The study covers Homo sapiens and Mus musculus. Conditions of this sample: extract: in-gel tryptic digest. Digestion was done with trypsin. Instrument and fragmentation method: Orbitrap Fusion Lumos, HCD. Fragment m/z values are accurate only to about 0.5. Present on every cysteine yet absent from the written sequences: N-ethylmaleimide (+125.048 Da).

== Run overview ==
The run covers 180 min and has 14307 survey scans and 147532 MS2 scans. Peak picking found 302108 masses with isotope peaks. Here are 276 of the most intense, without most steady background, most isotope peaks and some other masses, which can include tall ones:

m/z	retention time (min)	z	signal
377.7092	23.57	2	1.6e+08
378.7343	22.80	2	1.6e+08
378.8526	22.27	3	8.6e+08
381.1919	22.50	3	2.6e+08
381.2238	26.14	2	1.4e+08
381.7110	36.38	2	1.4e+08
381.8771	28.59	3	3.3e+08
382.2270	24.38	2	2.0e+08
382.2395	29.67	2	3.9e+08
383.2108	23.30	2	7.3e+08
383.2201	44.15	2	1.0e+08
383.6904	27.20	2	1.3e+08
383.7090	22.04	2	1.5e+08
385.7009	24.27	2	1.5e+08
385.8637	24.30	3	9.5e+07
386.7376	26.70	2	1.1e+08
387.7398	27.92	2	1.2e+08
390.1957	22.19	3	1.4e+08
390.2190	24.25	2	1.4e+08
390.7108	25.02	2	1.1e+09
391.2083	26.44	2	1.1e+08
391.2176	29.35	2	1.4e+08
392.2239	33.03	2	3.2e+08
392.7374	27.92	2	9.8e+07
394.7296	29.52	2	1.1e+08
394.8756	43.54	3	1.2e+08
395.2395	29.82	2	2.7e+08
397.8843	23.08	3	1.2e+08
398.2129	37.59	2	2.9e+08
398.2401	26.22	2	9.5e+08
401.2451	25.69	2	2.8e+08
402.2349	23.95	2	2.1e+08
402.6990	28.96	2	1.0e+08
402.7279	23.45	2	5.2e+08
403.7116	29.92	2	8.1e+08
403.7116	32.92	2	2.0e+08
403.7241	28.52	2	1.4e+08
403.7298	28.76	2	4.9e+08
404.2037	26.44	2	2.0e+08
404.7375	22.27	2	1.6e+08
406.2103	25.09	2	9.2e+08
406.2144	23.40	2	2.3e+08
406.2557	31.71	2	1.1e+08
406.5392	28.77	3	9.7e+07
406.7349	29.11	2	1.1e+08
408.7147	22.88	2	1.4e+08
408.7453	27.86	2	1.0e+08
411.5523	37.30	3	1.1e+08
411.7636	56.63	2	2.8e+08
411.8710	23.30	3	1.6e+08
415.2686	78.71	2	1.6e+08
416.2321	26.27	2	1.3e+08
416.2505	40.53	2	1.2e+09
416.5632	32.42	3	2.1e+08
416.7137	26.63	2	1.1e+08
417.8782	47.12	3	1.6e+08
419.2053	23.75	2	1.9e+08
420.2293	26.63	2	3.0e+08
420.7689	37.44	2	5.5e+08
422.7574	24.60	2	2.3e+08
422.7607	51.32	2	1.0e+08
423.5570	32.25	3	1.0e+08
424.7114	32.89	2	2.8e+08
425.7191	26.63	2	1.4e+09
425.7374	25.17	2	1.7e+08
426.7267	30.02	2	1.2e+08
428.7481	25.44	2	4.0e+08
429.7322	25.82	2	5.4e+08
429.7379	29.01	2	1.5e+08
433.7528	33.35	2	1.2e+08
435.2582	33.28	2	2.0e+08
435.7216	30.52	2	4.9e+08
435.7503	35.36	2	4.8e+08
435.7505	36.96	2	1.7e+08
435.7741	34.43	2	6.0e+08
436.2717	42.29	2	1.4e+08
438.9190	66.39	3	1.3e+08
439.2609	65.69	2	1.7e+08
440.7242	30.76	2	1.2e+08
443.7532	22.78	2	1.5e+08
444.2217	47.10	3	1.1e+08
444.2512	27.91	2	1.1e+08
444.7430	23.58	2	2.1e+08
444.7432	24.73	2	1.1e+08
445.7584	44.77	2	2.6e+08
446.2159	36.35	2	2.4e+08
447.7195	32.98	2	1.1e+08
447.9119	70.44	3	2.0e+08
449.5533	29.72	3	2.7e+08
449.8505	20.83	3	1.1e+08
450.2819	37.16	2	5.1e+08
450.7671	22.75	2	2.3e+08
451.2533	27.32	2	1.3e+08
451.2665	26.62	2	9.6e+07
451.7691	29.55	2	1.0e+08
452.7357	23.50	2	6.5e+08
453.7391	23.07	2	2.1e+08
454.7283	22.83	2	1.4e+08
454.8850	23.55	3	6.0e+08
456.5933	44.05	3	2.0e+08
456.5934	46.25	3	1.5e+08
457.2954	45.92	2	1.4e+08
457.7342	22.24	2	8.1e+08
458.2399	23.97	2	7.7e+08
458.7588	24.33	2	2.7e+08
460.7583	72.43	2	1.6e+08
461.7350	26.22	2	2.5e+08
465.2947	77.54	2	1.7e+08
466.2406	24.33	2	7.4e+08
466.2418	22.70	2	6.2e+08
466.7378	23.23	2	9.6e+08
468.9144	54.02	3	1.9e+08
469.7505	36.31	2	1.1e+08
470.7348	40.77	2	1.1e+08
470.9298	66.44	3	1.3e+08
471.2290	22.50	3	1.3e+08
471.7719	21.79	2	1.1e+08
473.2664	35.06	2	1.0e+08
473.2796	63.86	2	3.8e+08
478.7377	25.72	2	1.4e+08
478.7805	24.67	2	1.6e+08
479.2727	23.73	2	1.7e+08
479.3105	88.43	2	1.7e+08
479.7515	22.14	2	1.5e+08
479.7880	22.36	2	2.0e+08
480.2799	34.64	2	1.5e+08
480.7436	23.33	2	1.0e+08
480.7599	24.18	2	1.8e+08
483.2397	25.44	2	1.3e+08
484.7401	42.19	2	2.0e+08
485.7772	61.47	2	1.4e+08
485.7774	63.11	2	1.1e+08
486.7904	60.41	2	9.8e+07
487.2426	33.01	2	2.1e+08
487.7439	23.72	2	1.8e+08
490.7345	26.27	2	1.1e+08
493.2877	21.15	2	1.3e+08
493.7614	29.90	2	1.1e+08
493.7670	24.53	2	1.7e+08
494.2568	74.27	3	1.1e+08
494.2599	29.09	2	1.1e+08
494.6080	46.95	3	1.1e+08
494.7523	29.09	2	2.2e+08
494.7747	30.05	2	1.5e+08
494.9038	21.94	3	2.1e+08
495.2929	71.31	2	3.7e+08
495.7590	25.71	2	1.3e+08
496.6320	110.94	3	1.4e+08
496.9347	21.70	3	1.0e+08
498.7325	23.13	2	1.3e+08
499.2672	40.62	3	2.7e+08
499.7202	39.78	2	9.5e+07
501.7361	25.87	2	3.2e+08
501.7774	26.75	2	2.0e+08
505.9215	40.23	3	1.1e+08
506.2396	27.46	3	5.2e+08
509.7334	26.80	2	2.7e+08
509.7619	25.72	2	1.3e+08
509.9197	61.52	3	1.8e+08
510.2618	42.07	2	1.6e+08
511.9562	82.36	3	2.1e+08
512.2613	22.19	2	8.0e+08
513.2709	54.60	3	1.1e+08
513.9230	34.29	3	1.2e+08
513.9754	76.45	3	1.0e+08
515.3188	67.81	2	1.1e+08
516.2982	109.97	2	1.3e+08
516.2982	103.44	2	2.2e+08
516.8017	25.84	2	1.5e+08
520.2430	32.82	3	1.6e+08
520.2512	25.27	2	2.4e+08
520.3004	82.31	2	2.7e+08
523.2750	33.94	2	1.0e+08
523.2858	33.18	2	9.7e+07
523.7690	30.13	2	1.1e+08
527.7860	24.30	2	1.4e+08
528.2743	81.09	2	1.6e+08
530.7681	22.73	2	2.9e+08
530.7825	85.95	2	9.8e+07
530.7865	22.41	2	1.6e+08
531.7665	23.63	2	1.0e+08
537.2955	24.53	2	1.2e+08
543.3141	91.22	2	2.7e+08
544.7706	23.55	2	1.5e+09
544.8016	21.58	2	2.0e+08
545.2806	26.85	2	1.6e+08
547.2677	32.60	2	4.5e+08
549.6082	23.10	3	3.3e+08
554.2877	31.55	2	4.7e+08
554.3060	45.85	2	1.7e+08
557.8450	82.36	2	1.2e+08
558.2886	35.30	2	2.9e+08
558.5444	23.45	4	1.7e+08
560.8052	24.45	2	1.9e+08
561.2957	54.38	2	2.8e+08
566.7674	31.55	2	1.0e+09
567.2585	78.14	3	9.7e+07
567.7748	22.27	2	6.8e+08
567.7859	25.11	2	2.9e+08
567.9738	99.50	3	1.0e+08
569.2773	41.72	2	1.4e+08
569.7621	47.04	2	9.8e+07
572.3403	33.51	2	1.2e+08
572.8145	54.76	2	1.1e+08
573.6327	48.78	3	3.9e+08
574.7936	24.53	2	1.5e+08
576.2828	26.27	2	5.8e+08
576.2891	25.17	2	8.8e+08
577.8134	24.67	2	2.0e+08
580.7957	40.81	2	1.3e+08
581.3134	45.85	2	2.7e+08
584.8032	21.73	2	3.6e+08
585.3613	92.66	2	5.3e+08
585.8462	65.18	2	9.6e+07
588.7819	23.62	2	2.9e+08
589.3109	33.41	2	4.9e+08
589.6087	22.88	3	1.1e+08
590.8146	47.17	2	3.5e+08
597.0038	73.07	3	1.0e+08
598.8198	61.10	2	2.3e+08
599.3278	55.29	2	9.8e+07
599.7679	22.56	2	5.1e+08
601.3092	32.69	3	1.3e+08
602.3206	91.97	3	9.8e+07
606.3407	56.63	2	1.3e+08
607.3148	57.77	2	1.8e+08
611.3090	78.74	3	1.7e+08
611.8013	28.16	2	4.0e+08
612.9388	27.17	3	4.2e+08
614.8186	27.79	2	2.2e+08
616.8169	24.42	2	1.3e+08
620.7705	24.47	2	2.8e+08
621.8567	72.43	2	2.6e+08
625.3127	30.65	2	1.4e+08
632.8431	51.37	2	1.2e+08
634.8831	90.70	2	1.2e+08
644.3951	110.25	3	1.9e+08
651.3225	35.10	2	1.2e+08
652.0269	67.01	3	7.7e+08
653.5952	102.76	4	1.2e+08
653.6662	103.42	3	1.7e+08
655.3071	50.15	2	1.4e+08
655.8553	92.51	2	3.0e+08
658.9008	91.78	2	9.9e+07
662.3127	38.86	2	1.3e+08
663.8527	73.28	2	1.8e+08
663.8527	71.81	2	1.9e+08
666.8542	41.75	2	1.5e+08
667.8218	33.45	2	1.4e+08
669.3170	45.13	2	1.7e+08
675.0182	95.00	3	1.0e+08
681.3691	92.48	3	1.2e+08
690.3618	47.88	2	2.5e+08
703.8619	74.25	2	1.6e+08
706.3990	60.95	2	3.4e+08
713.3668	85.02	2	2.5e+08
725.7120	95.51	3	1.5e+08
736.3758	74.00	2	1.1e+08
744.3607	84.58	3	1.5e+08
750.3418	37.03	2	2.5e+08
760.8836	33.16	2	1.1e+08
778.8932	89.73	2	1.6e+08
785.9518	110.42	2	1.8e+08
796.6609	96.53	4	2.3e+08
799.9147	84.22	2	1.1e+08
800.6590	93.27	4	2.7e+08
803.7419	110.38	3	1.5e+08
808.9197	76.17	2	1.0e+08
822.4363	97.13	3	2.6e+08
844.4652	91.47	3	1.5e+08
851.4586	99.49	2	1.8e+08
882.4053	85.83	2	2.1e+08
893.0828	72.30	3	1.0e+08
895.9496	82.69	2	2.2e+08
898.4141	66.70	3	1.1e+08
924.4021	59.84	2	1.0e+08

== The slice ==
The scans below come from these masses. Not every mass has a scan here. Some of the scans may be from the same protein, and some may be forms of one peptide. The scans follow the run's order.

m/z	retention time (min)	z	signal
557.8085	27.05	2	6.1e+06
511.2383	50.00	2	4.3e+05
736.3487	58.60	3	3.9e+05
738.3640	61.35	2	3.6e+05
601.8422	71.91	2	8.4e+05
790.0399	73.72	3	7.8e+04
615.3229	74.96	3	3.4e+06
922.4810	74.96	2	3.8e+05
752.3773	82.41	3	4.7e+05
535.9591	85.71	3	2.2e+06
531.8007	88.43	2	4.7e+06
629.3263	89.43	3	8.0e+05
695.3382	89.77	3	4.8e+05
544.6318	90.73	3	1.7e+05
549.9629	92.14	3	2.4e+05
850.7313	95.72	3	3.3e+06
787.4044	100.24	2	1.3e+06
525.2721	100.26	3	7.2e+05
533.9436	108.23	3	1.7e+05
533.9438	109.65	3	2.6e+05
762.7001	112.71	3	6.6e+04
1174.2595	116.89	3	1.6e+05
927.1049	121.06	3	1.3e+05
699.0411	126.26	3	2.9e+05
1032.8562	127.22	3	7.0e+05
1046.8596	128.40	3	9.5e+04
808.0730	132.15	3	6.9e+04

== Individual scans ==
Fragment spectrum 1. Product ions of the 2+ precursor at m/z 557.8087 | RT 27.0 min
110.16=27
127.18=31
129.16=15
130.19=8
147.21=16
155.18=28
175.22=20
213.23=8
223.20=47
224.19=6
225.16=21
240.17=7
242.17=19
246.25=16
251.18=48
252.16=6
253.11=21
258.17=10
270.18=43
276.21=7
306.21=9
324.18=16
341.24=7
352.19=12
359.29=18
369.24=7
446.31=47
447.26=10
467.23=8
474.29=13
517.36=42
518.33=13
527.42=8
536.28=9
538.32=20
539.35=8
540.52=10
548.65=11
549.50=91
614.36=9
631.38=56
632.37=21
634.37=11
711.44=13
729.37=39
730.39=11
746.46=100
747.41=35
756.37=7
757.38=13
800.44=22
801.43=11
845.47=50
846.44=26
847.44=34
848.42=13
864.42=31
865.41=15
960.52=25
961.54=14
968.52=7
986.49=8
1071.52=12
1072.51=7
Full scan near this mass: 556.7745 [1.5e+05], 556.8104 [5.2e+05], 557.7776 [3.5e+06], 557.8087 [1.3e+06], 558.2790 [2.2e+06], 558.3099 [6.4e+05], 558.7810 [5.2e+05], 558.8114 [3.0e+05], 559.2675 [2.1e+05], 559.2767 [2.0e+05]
Marked peaks: y1 +K = 147.21 | y2 +E = 276.21 | y4 +LK = 517.36 | y5 +N = 631.38 | y6 +D = 746.46 | y7 +T = 847.44 | y8 +L = 960.52 | b1 +(+26)-Q = 155.18 | b3 +LT = 369.24 | b6 +DNL = 711.44 | b8 +KE = 968.52 | y1-H2O = 129.16 | y2-H2O = 258.17 | y5-NH3 = 614.36 | y6-NH3 = 729.37 | b2-NH3 = 251.18 | b3-NH3 = 352.19 | b4-NH3 = 467.23 | a1 = 127.18 | a2 = 240.17 | a3 = 341.24 | y4 iso1 = 518.33 | y5 iso1 = 632.37 | y6-NH3 iso1 = 730.39 | y6 iso1 = 747.41 | y7 iso1 = 848.42 | y8 iso1 = 961.54
Interpretation: (+26)-QLTDNLKEK, 0.85; or anything else, 0.15

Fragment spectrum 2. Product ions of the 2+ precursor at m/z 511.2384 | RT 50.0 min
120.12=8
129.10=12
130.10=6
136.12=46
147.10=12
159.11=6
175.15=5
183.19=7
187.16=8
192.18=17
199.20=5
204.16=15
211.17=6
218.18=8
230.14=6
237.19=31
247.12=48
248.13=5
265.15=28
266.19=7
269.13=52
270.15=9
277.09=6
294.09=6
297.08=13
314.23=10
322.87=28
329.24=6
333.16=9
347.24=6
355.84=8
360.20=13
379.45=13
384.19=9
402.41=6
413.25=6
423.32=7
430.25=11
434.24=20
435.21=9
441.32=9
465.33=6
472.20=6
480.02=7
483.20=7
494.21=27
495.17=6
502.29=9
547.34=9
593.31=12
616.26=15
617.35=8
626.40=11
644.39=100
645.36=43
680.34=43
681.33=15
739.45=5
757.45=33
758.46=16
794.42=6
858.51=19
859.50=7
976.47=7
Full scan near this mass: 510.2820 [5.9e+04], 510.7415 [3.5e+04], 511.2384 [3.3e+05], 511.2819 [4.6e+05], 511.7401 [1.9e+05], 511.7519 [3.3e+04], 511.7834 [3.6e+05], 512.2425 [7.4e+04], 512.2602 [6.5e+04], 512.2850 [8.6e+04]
Marked peaks: y1 +K = 147.10 | y2 +A = 218.18 | y3 +E = 347.24 | y4 +M(ox) = 494.21 | y5 +V = 593.31 | y5^2+ = 297.08 | y6 +S = 680.34 | y1-H2O = 129.10 | y3-H2O = 329.24 | a2 = 314.23 | parent-H2O^2+ = 502.29 | y4 iso1 = 495.17 | y6 iso1 = 681.33
Interpretation: CLSVM(ox)EAK, 0.99

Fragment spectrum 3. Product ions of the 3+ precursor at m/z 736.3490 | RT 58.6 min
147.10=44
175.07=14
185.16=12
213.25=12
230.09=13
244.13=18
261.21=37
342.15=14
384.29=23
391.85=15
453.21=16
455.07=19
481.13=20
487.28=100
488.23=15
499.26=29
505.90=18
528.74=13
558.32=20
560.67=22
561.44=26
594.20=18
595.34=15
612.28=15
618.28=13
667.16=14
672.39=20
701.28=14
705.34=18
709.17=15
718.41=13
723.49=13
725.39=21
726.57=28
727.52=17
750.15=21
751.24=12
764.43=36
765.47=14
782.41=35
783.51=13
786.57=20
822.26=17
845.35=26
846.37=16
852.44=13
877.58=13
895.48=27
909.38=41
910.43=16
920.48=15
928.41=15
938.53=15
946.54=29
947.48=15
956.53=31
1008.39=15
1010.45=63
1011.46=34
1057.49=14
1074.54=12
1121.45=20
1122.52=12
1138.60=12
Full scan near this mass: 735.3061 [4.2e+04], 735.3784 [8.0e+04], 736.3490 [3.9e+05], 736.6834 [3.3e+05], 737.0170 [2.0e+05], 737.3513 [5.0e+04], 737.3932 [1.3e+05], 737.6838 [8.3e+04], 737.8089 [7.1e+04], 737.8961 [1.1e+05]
Marked peaks: y1 +K = 147.10 | y2 +N = 261.21 | y4 +PE = 487.28 | y6 +M(ox)A = 705.34 | y7 +M(ox) = 852.44 | y8 +G = 909.38 | y9 +T = 1010.45 | y9^2+ = 505.90 | y10 +Q = 1138.60 | b2 +SS = 175.07 | b10 = 956.53 | y10-NH3 = 1121.45 | b10-H2O = 938.53 | y5 or b6 = 558.32 | y4 iso1 = 488.23 | y8 iso1 = 910.43 | y9 iso1 = 1011.46 | y10-NH3 iso1 = 1122.52
Interpretation: SSPGTQDLLGIQTGM(ox)M(ox)APENK, 0.99

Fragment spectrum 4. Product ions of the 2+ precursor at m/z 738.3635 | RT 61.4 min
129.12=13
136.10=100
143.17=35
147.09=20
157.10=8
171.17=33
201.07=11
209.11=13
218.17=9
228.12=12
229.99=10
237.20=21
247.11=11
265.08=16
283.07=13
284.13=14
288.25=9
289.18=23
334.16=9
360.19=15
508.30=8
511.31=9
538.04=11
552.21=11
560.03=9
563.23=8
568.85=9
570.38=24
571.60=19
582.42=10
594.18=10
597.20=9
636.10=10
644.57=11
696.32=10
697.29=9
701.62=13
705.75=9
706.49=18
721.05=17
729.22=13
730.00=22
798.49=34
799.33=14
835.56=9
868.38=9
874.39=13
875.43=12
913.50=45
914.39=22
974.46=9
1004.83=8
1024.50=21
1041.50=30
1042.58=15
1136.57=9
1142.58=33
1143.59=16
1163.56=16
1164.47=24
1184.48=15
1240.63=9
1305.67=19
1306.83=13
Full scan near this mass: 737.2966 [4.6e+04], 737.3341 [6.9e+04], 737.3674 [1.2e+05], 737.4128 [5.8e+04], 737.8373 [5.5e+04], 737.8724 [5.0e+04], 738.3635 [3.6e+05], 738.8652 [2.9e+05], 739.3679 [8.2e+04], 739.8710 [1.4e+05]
Marked peaks: y1 +K = 147.09 | y2 +A = 218.17 | y3 +A = 289.18 | y4 +A = 360.19 | y6 +PL = 570.38 | y7 +C = 798.49 | y8 +D = 913.50 | y9 +Q = 1041.50 | y10 +T = 1142.58 | y11 +Y = 1305.67 | b2 +AV = 171.17 | b3 +Y = 334.16 | b5 +TQ = 563.23 | y1-H2O = 129.12 | y9-NH3 = 1024.50 | b11-H2O = 1240.63 | a2 = 143.17 | Imm-Y = 136.10 | y7 iso1 = 799.33 | y8 iso1 = 914.39 | y9 iso1 = 1042.58 | y10 iso1 = 1143.59 | y11 iso1 = 1306.83
Interpretation: AVYTQDCPLAAAK, 0.99

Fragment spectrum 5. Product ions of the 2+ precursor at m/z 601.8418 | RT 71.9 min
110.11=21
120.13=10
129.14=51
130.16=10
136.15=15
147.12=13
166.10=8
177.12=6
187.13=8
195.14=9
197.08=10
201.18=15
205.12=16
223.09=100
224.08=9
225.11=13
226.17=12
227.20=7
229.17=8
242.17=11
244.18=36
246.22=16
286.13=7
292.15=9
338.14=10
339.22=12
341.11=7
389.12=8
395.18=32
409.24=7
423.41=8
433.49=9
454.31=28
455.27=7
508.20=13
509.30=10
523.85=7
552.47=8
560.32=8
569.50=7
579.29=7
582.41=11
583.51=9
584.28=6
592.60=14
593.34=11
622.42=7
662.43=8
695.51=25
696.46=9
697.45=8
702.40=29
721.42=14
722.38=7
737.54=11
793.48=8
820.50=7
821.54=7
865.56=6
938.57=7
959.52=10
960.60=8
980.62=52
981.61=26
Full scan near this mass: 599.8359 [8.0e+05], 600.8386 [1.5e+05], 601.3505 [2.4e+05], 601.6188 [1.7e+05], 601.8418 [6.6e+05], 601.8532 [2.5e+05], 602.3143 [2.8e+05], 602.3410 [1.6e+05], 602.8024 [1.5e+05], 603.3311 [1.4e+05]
Marked peaks: y1 +K = 147.12 | y2 +P = 244.18 | y4 +PL = 454.31 | y5 +K = 582.41 | y6 +L = 695.51 | y8 +GI = 865.56 | y8^2+ = 433.49 | y9 +D = 980.62 | b2 +E(na)A = 223.09 | b3 +D = 338.14 | b4 +G = 395.18 | b5 +I = 508.20 | b9 = 959.52 | y1-H2O = 129.14 | y3-H2O = 339.22 | b2-H2O = 205.12 | a2 = 195.14 | a7 = 721.42 | y4 iso1 = 455.27 | y6 iso1 = 696.46 | y9 iso1 = 981.61
Interpretation: EADGILKPLPK and a sodium ion in place of a proton (+21.982 Da), position not fixed by the fragments, 0.90

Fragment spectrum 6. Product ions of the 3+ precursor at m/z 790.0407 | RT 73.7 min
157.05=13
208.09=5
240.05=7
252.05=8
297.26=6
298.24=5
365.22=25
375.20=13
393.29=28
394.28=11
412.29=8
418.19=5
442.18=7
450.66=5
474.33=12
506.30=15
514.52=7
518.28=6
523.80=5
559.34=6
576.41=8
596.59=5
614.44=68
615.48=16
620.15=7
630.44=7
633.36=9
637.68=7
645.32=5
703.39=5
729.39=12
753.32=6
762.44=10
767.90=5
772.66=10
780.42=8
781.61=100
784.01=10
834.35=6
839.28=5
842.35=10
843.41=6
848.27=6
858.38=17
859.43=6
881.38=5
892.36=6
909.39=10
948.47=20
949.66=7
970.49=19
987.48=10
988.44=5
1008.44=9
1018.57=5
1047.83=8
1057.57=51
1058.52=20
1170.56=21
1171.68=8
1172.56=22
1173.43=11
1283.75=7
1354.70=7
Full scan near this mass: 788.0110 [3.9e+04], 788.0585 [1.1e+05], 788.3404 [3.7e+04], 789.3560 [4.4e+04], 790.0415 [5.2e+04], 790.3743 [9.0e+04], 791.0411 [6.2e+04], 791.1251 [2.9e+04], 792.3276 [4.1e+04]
Marked peaks: y3 +LDK = 375.20 | y4 +V = 474.33 | y6 +GV = 630.44 | y7 +C = 858.38 | y8 +E = 987.48 | y10 +GQ = 1172.56 | b6 = 780.42 | b7 +E = 909.39 | b8 +V = 1008.44 | y8-NH3 = 970.49 | b2-H2O = 240.05 | b5-H2O = 633.36 | b6-H2O = 762.44 | b7-NH3 = 892.36 | a7 = 881.38 | parent-H2O^3+ = 784.01 | y10 iso1 = 1173.43
Interpretation: EKM(ox)FVEEVSTGQECGVVLDK, 0.99

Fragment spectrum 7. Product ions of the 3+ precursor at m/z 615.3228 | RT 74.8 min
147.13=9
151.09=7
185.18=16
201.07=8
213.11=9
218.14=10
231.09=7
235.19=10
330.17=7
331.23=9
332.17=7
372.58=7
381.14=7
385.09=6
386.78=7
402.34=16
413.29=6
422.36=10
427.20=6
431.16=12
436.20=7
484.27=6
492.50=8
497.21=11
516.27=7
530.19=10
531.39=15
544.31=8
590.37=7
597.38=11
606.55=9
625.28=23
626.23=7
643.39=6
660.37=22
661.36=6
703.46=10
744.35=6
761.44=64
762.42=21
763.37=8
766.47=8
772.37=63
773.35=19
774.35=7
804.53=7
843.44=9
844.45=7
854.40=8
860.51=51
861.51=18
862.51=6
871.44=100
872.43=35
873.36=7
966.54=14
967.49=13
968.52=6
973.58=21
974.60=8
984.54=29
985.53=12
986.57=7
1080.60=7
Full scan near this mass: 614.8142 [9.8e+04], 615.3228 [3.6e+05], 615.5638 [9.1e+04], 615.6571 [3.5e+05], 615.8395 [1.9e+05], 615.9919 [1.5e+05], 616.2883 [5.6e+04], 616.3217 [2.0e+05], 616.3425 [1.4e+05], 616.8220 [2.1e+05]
Marked peaks: y1 +K = 147.13 | y2 +A = 218.14 | y3 +I = 331.23 | y4 +A = 402.34 | y5 +E = 531.39 | y6 +E = 660.37 | y7 +T = 761.44 | y8 +V = 860.51 | y9 +I = 973.58 | b5 = 497.21 | b7 +GA = 625.28 | b8 +F = 772.37 | b8^2+ = 386.78 | b9 +V = 871.44 | b9^2+ = 436.20 | b10 +I = 984.54 | y2-NH3 = 201.07 | y6-NH3 = 643.39 | y8-NH3 = 843.44 | b2-NH3 = 185.18 | b9-NH3 = 854.40 | b9-H2O^2+ = 427.20 | b10-H2O = 966.54 | b7 iso1 = 626.23 | y6 iso1 = 661.36 | y7 iso1 = 762.42 | b8 iso1 = 773.35 | y8 iso1 = 861.51 | b9 iso1 = 872.43 | y9 iso1 = 974.60 | b10 iso1 = 985.53
Interpretation: NSSHAGAFVIVTEEAIAK, 0.99

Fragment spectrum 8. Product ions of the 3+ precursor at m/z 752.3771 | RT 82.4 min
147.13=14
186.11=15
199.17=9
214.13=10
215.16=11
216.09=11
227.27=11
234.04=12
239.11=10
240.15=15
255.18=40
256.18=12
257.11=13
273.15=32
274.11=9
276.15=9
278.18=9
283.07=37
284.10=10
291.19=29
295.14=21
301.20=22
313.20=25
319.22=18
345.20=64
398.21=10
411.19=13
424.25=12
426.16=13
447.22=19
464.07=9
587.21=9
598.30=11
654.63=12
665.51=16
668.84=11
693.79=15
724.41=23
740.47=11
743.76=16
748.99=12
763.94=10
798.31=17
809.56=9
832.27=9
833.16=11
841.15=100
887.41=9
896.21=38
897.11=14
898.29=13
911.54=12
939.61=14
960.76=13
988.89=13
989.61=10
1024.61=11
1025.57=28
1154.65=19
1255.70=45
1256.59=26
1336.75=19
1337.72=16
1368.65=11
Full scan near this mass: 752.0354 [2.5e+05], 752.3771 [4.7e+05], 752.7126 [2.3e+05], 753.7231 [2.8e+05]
Marked peaks: y1 +K = 147.13 | y3 +PT = 345.20 | y6 +HEI = 724.41 | y9 +STI = 1025.57 | y10 +E = 1154.65 | y11 +T = 1255.70 | y12 +I = 1368.65 | y13^2+ +Q = 748.99 | y15^2+ +PS = 841.15 | b2 +(ac)-EF = 319.22 | b3 +Q = 447.22 | b7 = 887.41 | y16-H2O^2+ = 896.21 | b2-H2O = 301.20 | a2 = 291.19 | y11 iso1 = 1256.59
Interpretation: (ac)-EFQQPSQITESTIHEIPTK, 0.80; or anything else, 0.20

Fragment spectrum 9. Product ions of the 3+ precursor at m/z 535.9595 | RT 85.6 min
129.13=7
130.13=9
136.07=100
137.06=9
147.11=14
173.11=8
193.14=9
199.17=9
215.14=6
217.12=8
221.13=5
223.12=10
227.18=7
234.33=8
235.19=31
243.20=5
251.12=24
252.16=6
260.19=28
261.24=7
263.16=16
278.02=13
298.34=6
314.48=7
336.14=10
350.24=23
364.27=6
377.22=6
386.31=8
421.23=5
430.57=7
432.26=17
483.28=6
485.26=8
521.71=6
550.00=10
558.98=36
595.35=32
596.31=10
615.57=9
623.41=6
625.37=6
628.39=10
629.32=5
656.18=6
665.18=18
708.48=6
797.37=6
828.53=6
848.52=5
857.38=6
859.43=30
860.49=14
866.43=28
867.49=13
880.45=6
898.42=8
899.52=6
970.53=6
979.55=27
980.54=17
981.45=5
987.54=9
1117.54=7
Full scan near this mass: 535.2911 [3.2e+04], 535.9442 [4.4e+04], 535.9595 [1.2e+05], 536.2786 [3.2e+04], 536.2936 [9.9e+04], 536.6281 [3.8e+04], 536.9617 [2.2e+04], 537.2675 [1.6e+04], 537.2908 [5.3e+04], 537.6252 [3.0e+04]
Marked peaks: y1 +K = 147.11 | y2 +L = 260.19 | y4 +GD = 432.26 | y4^2+ = 217.12 | y5 +Y = 595.35 | y5^2+ = 298.34 | y6 +I = 708.48 | y8 +GT = 866.43 | y9 +I = 979.55 | y10^2+ +H = 558.98 | y11^2+ +L = 615.57 | b3 +GGY = 278.02 | b4 +V = 377.22 | b8 = 797.37 | b9 +T = 898.42 | y1-H2O = 129.13 | y1-NH3 = 130.13 | y2-NH3 = 243.20 | y10-H2O^2+ = 550.00 | b9-H2O = 880.45 | y12^2+ or b13-H2O^2+ = 665.18 | Imm-Y = 136.07 | y5 iso1 = 596.31 | y8 iso1 = 867.49 | b9 iso1 = 899.52 | y9 iso1 = 980.54
Interpretation: GGYVLHIGTIYGDLK, 0.99

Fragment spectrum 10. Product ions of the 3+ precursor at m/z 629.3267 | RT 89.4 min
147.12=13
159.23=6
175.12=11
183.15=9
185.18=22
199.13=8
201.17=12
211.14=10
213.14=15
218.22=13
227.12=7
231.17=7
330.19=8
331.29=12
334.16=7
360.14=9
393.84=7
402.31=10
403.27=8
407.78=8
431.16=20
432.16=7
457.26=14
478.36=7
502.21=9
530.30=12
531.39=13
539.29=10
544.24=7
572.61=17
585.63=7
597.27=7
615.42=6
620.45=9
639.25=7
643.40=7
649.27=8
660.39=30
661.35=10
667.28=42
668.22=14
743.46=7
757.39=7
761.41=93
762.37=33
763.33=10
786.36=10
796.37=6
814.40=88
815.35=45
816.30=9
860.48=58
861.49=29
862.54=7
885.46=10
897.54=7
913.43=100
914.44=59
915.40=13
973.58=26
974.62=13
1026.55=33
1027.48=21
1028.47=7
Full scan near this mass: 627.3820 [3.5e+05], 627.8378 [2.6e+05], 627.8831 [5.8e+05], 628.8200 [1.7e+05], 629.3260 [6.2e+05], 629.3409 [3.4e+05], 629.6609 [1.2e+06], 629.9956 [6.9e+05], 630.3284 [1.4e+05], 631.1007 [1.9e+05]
Against scan 7, this peptide measures about 42.01 Da heavier. Shared peaks include that scan's y2, y3, y4, y5, y6, y7, y8 and y9. Moved by the same mass, divided by the ion's charge: scan 7's b5 to 539.29, b7 to 667.28, b8 to 814.40, b8^2+ to 407.78, b9 to 913.43.
Marked peaks: y1 +K = 147.12 | y2 +A = 218.22 | y3 +I = 331.29 | y4 +A = 402.31 | y5 +E = 531.39 | y6 +E = 660.39 | y7 +T = 761.41 | y8 +V = 860.48 | y9 +I = 973.58 | b5 = 539.29 | b7 +GA = 667.28 | b7^2+ = 334.16 | b8 +F = 814.40 | b8^2+ = 407.78 | b9 +V = 913.43 | b9^2+ = 457.26 | b10 +I = 1026.55 | y2-NH3 = 201.17 | y6-NH3 = 643.40 | y7-H2O = 743.46 | y9-H2O^2+ = 478.36 | b2-NH3 = 227.12 | b7-H2O = 649.27 | b8-H2O = 796.37 | a8 = 786.36 | y6 iso1 = 661.35 | b7 iso1 = 668.22 | y7 iso1 = 762.37 | b8 iso1 = 815.35 | y8 iso1 = 861.49 | b9 iso1 = 914.44 | y9 iso1 = 974.62 | b10 iso1 = 1027.48
Interpretation: (ac)-NSSHAGAFVIVTEEAIAK, 0.55; or anything else, 0.45

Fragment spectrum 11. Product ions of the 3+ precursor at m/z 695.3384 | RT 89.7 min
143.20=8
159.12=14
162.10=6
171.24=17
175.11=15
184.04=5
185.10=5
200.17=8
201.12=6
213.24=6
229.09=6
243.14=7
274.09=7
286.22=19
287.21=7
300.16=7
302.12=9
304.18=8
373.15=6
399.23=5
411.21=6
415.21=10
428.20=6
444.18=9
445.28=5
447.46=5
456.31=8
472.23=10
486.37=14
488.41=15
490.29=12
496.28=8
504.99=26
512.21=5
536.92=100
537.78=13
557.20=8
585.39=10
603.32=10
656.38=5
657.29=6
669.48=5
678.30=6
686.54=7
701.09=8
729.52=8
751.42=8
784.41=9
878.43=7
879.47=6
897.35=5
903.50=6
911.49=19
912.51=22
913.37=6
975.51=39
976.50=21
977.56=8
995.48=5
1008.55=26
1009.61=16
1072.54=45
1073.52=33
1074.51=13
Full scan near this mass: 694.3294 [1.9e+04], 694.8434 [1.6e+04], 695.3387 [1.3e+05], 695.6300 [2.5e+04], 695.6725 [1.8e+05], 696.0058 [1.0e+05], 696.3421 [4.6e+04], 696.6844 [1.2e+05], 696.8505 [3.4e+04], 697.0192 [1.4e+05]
Marked peaks: y1 +R = 175.11 | y2 +E = 304.18 | y3 +W = 490.29 | y4 +L = 603.32 | y4^2+ = 302.12 | y6 +QM(ox) = 878.43 | y7 +P = 975.51 | y7^2+ = 488.41 | y8 +P = 1072.54 | y8^2+ = 536.92 | b2 +VA = 171.24 | b4 +DW = 472.23 | b6 +LA = 656.38 | b7 +Q = 784.41 | b9-NH3 = 995.48 | a2 = 143.20 | b3 or y2-H2O = 286.22 | Imm-W = 159.12 | y7 iso1 = 976.50 | y8 iso1 = 1073.52
Interpretation: VADWLAQNNPPQM(ox)LWER, 0.99

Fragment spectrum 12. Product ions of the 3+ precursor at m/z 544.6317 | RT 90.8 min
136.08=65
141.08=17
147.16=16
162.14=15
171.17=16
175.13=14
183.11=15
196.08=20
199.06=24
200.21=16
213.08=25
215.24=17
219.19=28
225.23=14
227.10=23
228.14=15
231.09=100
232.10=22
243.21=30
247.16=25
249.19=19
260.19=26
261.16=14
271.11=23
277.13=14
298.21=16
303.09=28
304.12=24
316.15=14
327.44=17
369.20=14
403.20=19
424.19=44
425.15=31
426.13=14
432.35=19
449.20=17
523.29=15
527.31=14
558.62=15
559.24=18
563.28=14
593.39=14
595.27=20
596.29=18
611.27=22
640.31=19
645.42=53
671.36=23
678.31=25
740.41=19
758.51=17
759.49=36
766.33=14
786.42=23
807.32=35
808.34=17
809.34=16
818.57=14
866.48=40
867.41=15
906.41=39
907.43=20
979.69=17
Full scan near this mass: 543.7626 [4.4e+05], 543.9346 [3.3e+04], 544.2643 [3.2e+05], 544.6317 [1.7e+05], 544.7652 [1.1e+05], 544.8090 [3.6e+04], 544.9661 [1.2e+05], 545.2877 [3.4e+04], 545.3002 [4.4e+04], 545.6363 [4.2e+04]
Compared with scan 9, the neutral mass is about 26.02 Da heavier. The peaks in common include scan 9's y1, y2, y4, y5, y8 and y9. Moved by the same mass: scan 9's b4 to 403.20.
Marked peaks: y1 +K = 147.16 | y2 +L = 260.19 | y4 +GD = 432.35 | y5 +Y = 595.27 | y8 +GTI = 866.48 | y9 +I = 979.69 | b2 +(+26)-GG = 141.08 | b4 +YV = 403.20 | b6^2+ +LH = 327.44 | b7 +I = 766.33 | y2-NH3 = 243.21 | Imm-Y = 136.08 | y8 iso1 = 867.41
Interpretation: (+26)-GGYVLHIGTIYGDLK, 0.85; or anything else, 0.15

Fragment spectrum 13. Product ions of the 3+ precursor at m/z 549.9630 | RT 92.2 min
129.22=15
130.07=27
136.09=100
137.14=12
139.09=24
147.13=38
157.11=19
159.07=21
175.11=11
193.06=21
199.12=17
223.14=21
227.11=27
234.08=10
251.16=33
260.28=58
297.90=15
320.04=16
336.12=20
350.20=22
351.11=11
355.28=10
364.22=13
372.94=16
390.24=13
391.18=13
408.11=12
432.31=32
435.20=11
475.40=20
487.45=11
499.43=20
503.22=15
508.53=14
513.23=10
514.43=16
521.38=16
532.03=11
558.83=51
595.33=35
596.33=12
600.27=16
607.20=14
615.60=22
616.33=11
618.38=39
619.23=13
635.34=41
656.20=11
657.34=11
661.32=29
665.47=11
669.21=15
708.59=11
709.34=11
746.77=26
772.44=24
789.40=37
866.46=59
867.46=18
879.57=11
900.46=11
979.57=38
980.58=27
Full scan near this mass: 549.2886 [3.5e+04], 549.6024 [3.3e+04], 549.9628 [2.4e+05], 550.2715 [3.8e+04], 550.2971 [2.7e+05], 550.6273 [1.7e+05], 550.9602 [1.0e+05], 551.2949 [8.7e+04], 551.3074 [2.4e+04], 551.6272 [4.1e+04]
Compared with scan 9, this peptide measures about 42.01 Da heavier. Recurring here: that scan's y1, y2, y4, y5, y8, y9, y10^2+ and y11^2+.
Marked peaks: y1 +K = 147.13 | y2 +L = 260.28 | y4 +GD = 432.31 | y5 +Y = 595.33 | y8 +GTI = 866.46 | y9 +I = 979.57 | y10^2+ +H = 558.83 | y11^2+ +L = 615.60 | y13^2+ +YV = 746.77 | b2 +(ac)-GG = 157.11 | y1-NH3 = 130.07 | b2-H2O = 139.09 | a4 = 391.18 | Imm-Y = 136.09 | y5 iso1 = 596.33 | y8 iso1 = 867.46 | y9 iso1 = 980.58
Interpretation: (ac)-GGYVLHIGTIYGDLK, 0.85; or anything else, 0.15

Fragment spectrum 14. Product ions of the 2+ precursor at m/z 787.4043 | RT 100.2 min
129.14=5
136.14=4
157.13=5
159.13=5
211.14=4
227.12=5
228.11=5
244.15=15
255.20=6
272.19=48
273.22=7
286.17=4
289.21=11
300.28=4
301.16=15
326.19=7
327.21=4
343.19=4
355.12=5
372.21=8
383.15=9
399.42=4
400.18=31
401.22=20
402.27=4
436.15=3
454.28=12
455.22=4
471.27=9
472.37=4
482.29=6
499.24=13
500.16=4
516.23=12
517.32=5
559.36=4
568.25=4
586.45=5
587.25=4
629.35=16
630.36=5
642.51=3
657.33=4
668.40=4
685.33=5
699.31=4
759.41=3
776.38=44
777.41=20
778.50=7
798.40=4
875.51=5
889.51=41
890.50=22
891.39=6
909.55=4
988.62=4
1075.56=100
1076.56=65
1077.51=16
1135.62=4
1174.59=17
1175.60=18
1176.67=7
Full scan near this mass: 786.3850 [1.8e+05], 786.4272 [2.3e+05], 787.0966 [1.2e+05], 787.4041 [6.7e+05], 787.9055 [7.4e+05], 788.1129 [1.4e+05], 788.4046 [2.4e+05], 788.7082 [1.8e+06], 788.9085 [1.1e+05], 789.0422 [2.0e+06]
Marked peaks: y2 +PR = 272.19 | y3 +E = 401.22 | y4 +D = 516.23 | y5 +I = 629.35 | y6 +F = 776.38 | y7 +L = 889.51 | y8 +W = 1075.56 | y9 +V = 1174.59 | b4 = 400.18 | b5 +V = 499.24 | b6 +W = 685.33 | b7 +L = 798.40 | y2-NH3 = 255.20 | y6-NH3 = 759.41 | b4-NH3 = 383.15 | b5-NH3 = 482.29 | b6-NH3 = 668.40 | a2 = 129.14 | a3 = 244.15 | a4 = 372.21 | a5 = 471.27 | a6 = 657.33 | Imm-W = 159.13 | y3 iso1 = 402.27 | b5 iso1 = 500.16 | y4 iso1 = 517.32 | y5 iso1 = 630.36 | y6 iso1 = 777.41 | y7 iso1 = 890.50 | y8 iso1 = 1076.56
Interpretation: VGDQVWLFIDEPR, 0.99

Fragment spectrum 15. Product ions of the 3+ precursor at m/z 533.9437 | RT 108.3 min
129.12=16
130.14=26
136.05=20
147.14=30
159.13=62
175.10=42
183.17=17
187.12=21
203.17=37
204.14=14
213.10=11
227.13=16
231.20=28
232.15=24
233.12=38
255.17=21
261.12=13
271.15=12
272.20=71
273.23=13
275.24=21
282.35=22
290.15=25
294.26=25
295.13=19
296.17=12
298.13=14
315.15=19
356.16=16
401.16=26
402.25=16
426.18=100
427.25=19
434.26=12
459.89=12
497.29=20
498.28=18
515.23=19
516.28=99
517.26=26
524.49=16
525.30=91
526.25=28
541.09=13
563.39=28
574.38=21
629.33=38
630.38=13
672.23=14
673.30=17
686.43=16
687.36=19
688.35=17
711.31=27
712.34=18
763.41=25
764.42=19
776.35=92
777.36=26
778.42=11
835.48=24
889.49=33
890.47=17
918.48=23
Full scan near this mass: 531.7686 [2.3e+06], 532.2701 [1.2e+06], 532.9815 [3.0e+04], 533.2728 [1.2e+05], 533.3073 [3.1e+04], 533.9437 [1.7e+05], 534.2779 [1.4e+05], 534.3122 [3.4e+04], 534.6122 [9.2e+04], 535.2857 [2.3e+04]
Relative to scan 14, this peptide measures about 26.02 Da heavier. Shared peaks include scan 14's y2, y3, y4, y5, y6 and y7. Moved by the same mass: scan 14's b4 to 426.18, b5 to 525.30, b6 to 711.31.
Marked peaks: y1 +R = 175.10 | y2 +P = 272.20 | y3 +E = 401.16 | y4 +D = 516.28 | y5 +I = 629.33 | y5^2+ = 315.15 | y6 +F = 776.35 | y7 +L = 889.49 | b2 +(+26)-VG = 183.17 | b3 +D = 298.13 | b4 +Q = 426.18 | b5 +V = 525.30 | b6 +W = 711.31 | b6^2+ = 356.16 | y2-NH3 = 255.17 | a5 = 497.29 | Imm-W = 159.13 | b4 iso1 = 427.25 | y4 iso1 = 517.26 | b5 iso1 = 526.25 | y5 iso1 = 630.38 | y6 iso1 = 777.36 | y7 iso1 = 890.47
Interpretation: (+26)-VGDQVWLFIDEPR, 0.90

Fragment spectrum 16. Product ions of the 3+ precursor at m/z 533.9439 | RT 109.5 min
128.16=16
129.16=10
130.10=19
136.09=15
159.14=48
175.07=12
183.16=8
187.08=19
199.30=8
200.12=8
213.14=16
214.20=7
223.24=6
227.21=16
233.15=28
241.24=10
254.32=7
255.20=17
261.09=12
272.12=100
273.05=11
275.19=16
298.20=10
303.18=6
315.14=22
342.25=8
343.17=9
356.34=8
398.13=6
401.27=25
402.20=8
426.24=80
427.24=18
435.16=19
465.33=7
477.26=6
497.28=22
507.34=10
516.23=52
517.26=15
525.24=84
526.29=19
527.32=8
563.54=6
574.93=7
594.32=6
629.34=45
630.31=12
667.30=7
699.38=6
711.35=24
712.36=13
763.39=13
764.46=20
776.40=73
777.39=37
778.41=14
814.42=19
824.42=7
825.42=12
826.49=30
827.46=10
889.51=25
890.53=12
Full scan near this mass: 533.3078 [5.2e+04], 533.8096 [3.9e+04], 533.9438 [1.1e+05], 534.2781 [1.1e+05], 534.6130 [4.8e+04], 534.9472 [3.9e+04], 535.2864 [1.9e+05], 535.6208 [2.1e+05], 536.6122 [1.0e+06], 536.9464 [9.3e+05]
Same precursor as scan 15. Recurring here: that scan's y1, y2, y3, y4, y5, y5^2+, y6 and y7.
Marked peaks: y1 +R = 175.07 | y2 +P = 272.12 | y3 +E = 401.27 | y4 +D = 516.23 | y5 +I = 629.34 | y5^2+ = 315.14 | y6 +F = 776.40 | y7 +L = 889.51 | b2 +(+26)-VG = 183.16 | b3 +D = 298.20 | b4 +Q = 426.24 | b5 +V = 525.24 | b6 +W = 711.35 | b6^2+ = 356.34 | b7 +L = 824.42 | y2-NH3 = 255.20 | b5-H2O = 507.34 | b8-H2O^2+ = 477.26 | a5 = 497.28 | Imm-W = 159.14 | y3 iso1 = 402.20 | b4 iso1 = 427.24 | y4 iso1 = 517.26 | b5 iso1 = 526.29 | y5 iso1 = 630.31 | b6 iso1 = 712.36 | y6 iso1 = 777.39 | y7 iso1 = 890.53
Interpretation: (+26)-VGDQVWLFIDEPR, 0.90

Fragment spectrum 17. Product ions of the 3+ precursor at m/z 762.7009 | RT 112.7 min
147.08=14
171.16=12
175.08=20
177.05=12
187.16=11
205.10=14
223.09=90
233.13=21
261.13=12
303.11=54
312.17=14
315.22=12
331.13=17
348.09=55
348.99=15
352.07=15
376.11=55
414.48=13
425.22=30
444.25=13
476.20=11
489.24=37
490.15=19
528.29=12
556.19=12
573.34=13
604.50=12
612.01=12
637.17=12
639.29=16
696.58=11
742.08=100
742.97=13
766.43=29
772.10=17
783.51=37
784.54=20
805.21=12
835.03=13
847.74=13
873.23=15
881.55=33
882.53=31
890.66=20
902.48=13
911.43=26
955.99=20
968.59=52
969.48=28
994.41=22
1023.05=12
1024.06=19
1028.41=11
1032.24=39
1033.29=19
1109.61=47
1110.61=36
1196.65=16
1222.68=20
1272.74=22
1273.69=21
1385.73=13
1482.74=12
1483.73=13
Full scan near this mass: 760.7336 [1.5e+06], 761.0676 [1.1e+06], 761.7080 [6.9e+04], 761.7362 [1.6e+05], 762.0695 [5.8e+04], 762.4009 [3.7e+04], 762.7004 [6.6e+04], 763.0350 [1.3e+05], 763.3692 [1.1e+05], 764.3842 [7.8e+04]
Marked peaks: y1 +R = 175.08 | y2 +H = 312.17 | y3 +L = 425.22 | y6 +QNV = 766.43 | y7 +D = 881.55 | y8 +I = 994.41 | y9 +D = 1109.61 | y10 +I = 1222.68 | y10^2+ = 612.01 | y11 +Y = 1385.73 | y12 +P = 1482.74 | y12^2+ = 742.08 | y14^2+ +AD = 835.03 | y16^2+ +LE = 955.99 | b2 +CF = 376.11 | b3 +L = 489.24 | y15-H2O^2+ = 890.66 | a2 = 348.09 | y9 iso1 = 1110.61 | y12 iso1 = 1483.73
Interpretation: CFLEADPYIDIDQNVLHR, 0.99

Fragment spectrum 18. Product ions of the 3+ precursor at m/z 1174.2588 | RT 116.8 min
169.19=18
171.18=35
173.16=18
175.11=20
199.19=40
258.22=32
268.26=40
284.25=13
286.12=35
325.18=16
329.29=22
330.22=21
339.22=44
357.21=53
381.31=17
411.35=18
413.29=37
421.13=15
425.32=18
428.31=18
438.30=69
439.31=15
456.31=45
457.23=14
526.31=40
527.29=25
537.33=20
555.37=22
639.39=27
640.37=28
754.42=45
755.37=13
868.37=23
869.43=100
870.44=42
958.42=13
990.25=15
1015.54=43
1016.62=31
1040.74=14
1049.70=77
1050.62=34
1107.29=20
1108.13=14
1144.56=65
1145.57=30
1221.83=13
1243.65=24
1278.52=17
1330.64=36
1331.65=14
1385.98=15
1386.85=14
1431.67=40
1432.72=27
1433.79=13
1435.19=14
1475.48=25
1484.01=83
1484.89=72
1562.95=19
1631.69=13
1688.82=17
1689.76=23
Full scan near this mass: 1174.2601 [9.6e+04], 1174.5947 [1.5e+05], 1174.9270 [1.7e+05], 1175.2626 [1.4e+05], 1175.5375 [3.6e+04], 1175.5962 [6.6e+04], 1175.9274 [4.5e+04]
Marked peaks: y1 +R = 175.11 | y3 +HL = 425.32 | y4 +T = 526.31 | y6 +GG = 640.37 | y7 +C = 868.37 | y8 +F = 1015.54 | y9 +E = 1144.56 | y10 +V = 1243.65 | y11 +S = 1330.64 | y12 +T = 1431.67 | y14 +SL = 1631.69 | y15 +G = 1688.82 | y20^2+ = 1049.70 | y21^2+ +D = 1107.29 | y26^2+ = 1385.98 | y27^2+ +V = 1435.19 | y28^2+ +P = 1484.01 | b2 +VV = 199.19 | b3 +S = 286.12 | b5 +IG = 456.31 | b6 +V = 555.37 | y20-H2O^2+ = 1040.74 | b3-H2O = 268.26 | b4-H2O = 381.31 | b5-H2O = 438.30 | b6-H2O = 537.33 | a2 = 171.18 | a3 = 258.22 | a5 = 428.31 | b5-H2O iso1 = 439.31 | b5 iso1 = 457.23 | y8 iso1 = 1016.62 | y9 iso1 = 1145.57 | y11 iso1 = 1331.65 | y12 iso1 = 1432.72
Interpretation: VVSIGVPVSELLDDPSGPAGSLTSVEFCGGTHLR, 0.99

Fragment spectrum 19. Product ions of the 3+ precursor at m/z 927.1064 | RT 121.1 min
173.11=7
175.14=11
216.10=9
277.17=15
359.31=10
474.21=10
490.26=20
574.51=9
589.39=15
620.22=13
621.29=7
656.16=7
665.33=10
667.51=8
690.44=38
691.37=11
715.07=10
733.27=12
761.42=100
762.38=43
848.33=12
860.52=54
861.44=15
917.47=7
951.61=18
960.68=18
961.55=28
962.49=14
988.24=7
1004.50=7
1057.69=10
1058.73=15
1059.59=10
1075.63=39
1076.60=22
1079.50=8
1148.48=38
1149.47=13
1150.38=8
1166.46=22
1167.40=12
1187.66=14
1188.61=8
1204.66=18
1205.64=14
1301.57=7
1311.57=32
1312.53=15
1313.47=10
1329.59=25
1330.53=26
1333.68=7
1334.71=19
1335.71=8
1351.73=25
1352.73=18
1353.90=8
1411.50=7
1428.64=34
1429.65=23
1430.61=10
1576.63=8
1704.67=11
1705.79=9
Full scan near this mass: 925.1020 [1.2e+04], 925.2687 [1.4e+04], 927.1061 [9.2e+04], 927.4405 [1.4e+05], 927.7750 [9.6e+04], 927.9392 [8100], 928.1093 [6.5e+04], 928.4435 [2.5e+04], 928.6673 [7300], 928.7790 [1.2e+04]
Marked peaks: none made
Interpretation: no reliable match

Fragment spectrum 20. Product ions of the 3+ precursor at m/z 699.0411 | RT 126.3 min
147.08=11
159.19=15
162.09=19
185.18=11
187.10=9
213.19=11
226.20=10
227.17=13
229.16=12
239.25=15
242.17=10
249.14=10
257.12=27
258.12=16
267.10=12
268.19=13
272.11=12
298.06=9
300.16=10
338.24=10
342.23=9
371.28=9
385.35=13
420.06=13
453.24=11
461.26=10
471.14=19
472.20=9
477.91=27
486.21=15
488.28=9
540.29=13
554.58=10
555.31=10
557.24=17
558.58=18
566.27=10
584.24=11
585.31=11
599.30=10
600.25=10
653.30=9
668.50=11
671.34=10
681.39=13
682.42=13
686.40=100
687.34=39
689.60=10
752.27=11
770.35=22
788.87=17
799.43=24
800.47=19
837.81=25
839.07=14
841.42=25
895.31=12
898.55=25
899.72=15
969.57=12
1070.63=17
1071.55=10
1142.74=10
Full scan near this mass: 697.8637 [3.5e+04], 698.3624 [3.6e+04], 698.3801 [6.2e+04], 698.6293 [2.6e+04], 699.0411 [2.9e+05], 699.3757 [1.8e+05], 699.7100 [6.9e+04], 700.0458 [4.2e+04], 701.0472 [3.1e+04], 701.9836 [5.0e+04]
Marked peaks: y1 +K = 147.08 | y3 +WQ = 461.26 | y5 +PQ = 686.40 | y6 +I = 799.43 | y7 +V = 898.55 | y8 +A = 969.57 | y9 +T = 1070.63 | b4 = 471.14 | b5 +L = 584.24 | b7 +GE = 770.35 | b8 +A = 841.42 | b9^2+ +L = 477.91 | b12^2+ +ATA = 599.30 | b4-H2O = 453.24 | b5-H2O = 566.27 | Imm-W = 159.19 | y5 iso1 = 687.34 | y7 iso1 = 899.72 | y9 iso1 = 1071.55
Interpretation: (ac)-EIADLGEALATAVIPQWQK, 0.70; or anything else, 0.30

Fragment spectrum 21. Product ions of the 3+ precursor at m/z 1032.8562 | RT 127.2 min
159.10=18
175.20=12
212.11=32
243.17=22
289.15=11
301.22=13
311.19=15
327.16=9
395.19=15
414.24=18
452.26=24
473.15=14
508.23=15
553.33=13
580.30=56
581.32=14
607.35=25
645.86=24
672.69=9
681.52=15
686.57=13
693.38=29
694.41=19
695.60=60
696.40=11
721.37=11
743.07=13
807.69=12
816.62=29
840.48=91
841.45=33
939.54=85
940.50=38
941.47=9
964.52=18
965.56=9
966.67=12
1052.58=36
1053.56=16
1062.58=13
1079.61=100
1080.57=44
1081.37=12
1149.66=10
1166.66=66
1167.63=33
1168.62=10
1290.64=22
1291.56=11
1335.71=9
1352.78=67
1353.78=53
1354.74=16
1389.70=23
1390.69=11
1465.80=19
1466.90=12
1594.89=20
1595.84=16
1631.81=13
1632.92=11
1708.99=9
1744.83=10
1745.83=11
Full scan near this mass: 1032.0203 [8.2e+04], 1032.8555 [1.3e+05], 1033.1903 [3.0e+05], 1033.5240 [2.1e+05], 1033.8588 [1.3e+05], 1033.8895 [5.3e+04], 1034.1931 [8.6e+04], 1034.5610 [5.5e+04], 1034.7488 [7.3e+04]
Marked peaks: y1 +R = 175.20 | y2 +N = 289.15 | y3 +Y = 452.26 | y4 +Q = 580.30 | y5 +I = 693.38 | y6 +F = 840.48 | y7 +V = 939.54 | y8 +L = 1052.58 | y9 +N = 1166.66 | y10 +W = 1352.78 | y11 +I = 1465.80 | y12 +E = 1594.89 | b4 = 395.19 | b5 +L = 508.23 | b6 +V = 607.35 | b7 +N = 721.37 | b9 +QD = 964.52 | b12 +DPN = 1290.64 | b12^2+ = 645.86 | b13 +V = 1389.70 | b13^2+ = 695.60 | b15 +LE = 1631.81 | b15^2+ = 816.62 | b16 +I = 1744.83 | b19^2+ +WNL = 1079.61 | y9-NH3 = 1149.66 | y10-NH3 = 1335.71 | b10-NH3 = 1062.58 | b13-H2O^2+ = 686.57 | b14-H2O^2+ = 743.07 | Imm-W = 159.10 | y4 iso1 = 581.32 | y6 iso1 = 841.45 | y7 iso1 = 940.50 | b9 iso1 = 965.56 | y8 iso1 = 1053.56 | y9 iso1 = 1167.63 | b12 iso1 = 1291.56 | y10 iso1 = 1353.78 | b13 iso1 = 1390.69 | y11 iso1 = 1466.90 | y12 iso1 = 1595.84 | b15 iso1 = 1632.92 | b16 iso1 = 1745.83
Interpretation: DAAHLVNQDDPNVLEIWNLVFIQYNR, 0.99

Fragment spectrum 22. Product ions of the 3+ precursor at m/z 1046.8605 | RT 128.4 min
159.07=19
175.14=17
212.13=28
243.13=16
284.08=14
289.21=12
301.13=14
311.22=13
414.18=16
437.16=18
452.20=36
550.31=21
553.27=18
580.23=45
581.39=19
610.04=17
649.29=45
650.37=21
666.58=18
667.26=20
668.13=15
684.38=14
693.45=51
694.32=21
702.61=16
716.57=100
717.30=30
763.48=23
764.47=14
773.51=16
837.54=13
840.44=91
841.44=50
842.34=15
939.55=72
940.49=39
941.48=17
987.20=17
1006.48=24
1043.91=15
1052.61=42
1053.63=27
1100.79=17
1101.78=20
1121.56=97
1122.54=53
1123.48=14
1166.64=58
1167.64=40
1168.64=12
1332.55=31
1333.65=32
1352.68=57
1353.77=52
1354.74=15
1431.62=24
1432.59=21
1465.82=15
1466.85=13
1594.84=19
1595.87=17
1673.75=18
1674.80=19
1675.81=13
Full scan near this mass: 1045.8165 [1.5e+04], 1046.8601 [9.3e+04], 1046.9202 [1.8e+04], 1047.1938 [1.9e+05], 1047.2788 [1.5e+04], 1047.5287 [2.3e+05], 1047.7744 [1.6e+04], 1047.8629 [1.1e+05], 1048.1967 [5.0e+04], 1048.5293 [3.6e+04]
Marked peaks: none made
Interpretation: no reliable match

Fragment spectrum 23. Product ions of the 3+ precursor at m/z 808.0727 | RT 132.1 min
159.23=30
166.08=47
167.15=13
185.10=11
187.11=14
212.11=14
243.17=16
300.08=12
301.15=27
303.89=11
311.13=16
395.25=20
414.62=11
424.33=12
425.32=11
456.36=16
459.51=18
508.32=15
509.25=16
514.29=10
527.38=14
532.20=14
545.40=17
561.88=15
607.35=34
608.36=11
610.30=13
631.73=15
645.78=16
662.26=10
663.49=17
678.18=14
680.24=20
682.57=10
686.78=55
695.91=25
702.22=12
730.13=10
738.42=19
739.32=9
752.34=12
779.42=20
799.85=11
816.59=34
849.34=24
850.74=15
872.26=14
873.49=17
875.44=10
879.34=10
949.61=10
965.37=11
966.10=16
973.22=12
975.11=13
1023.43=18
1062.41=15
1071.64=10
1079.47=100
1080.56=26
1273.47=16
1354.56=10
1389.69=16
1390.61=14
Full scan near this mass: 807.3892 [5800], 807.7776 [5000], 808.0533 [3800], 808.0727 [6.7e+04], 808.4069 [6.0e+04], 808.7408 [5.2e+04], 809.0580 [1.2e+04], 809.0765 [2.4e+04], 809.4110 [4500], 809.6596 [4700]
Compared with scan 21, this peptide measures about 674.35 Da lighter. The peaks in common include that scan's b4, b5, b6, b12^2+, b13 and b15^2+. Shifted by that mass: that scan's y6 to 166.08 (y1 here).
Marked peaks: y1 +F = 166.08 | b2 +DA = 187.11 | b4 +AH = 395.25 | b5 +L = 508.32 | b6 +V = 607.35 | b8 +NQ = 849.34 | b12^2+ = 645.78 | b13 +V = 1389.69 | b14^2+ +L = 752.34 | b15^2+ +E = 816.59 | b17^2+ +IW = 966.10 | b13-NH3^2+ or b13-H2O^2+ = 686.78 | b10 or b19^2+ = 1079.47 | Imm-W = 159.23 | b6 iso1 = 608.36 | b13 iso1 = 1390.61
Interpretation: DAAHLVNQDDPNVLEIWNLVF, 0.99

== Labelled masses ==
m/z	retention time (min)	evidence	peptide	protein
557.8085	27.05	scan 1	(+26)-QLTDNLKEK	CD109
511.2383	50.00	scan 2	CLSVM(ox)EAK	AARS1
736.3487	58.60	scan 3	SSPGTQDLLGIQTGM(ox)M(ox)APENK	CEP170
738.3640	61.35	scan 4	AVYTQDCPLAAAK	AARS1
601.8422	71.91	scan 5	EADGILKPLPK + a sodium ion in place of a proton (+21.982 Da) (site open)	AARS1
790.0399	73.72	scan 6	EKM(ox)FVEEVSTGQECGVVLDK	AARS1
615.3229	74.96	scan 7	NSSHAGAFVIVTEEAIAK	AARS1
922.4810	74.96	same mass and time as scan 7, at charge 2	NSSHAGAFVIVTEEAIAK	AARS1
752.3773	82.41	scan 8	(ac)-EFQQPSQITESTIHEIPTK (uncertain)	CEP170, if the peptide is right
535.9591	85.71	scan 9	GGYVLHIGTIYGDLK	AARS1
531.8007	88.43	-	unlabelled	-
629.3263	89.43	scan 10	(ac)-NSSHAGAFVIVTEEAIAK (uncertain)	AARS1, if the peptide is right
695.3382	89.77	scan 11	VADWLAQNNPPQM(ox)LWER	CEP170
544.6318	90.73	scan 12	(+26)-GGYVLHIGTIYGDLK	AARS1
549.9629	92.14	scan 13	(ac)-GGYVLHIGTIYGDLK	AARS1
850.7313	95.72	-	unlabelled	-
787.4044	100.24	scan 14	VGDQVWLFIDEPR	AARS1
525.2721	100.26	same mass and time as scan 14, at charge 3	VGDQVWLFIDEPR	AARS1
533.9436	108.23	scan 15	(+26)-VGDQVWLFIDEPR	AARS1
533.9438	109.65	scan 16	(+26)-VGDQVWLFIDEPR	AARS1
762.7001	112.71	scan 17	CFLEADPYIDIDQNVLHR	CD109
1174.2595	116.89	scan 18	VVSIGVPVSELLDDPSGPAGSLTSVEFCGGTHLR	AARS1
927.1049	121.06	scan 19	unlabelled	-
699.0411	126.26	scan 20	(ac)-EIADLGEALATAVIPQWQK (uncertain)	AARS1, if the peptide is right
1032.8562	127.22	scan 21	DAAHLVNQDDPNVLEIWNLVFIQYNR	AARS1
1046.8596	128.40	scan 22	unlabelled	-
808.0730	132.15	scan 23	DAAHLVNQDDPNVLEIWNLVF	AARS1

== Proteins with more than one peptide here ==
- Scans 1 and 17: 2 peptides of CD109 antigen (CD109, Q6YHK3, Homo sapiens). These scans cover residues 944-952 and 995-1012 of its 1445 residues.
- Scans 2, 4, 5, 6, 7, 9, 12, 13, 14, 15, 16, 18, 21 and 23: 10 peptides of Alanine--tRNA ligase, cytoplasmic (AARS1, P49588, Homo sapiens). These scans cover residues 199-235, 512-531, 570-597, 665-677, 696-747 and 773-780 of its 968 residues. Scans 10 and 20 may belong here too.
- Scans 3 and 11: 2 peptides of Centrosomal protein of 170 kDa (CEP170, Q5SW79, Homo sapiens). These scans cover residues 312-349 of its 1584 residues. Scan 8 may belong here too.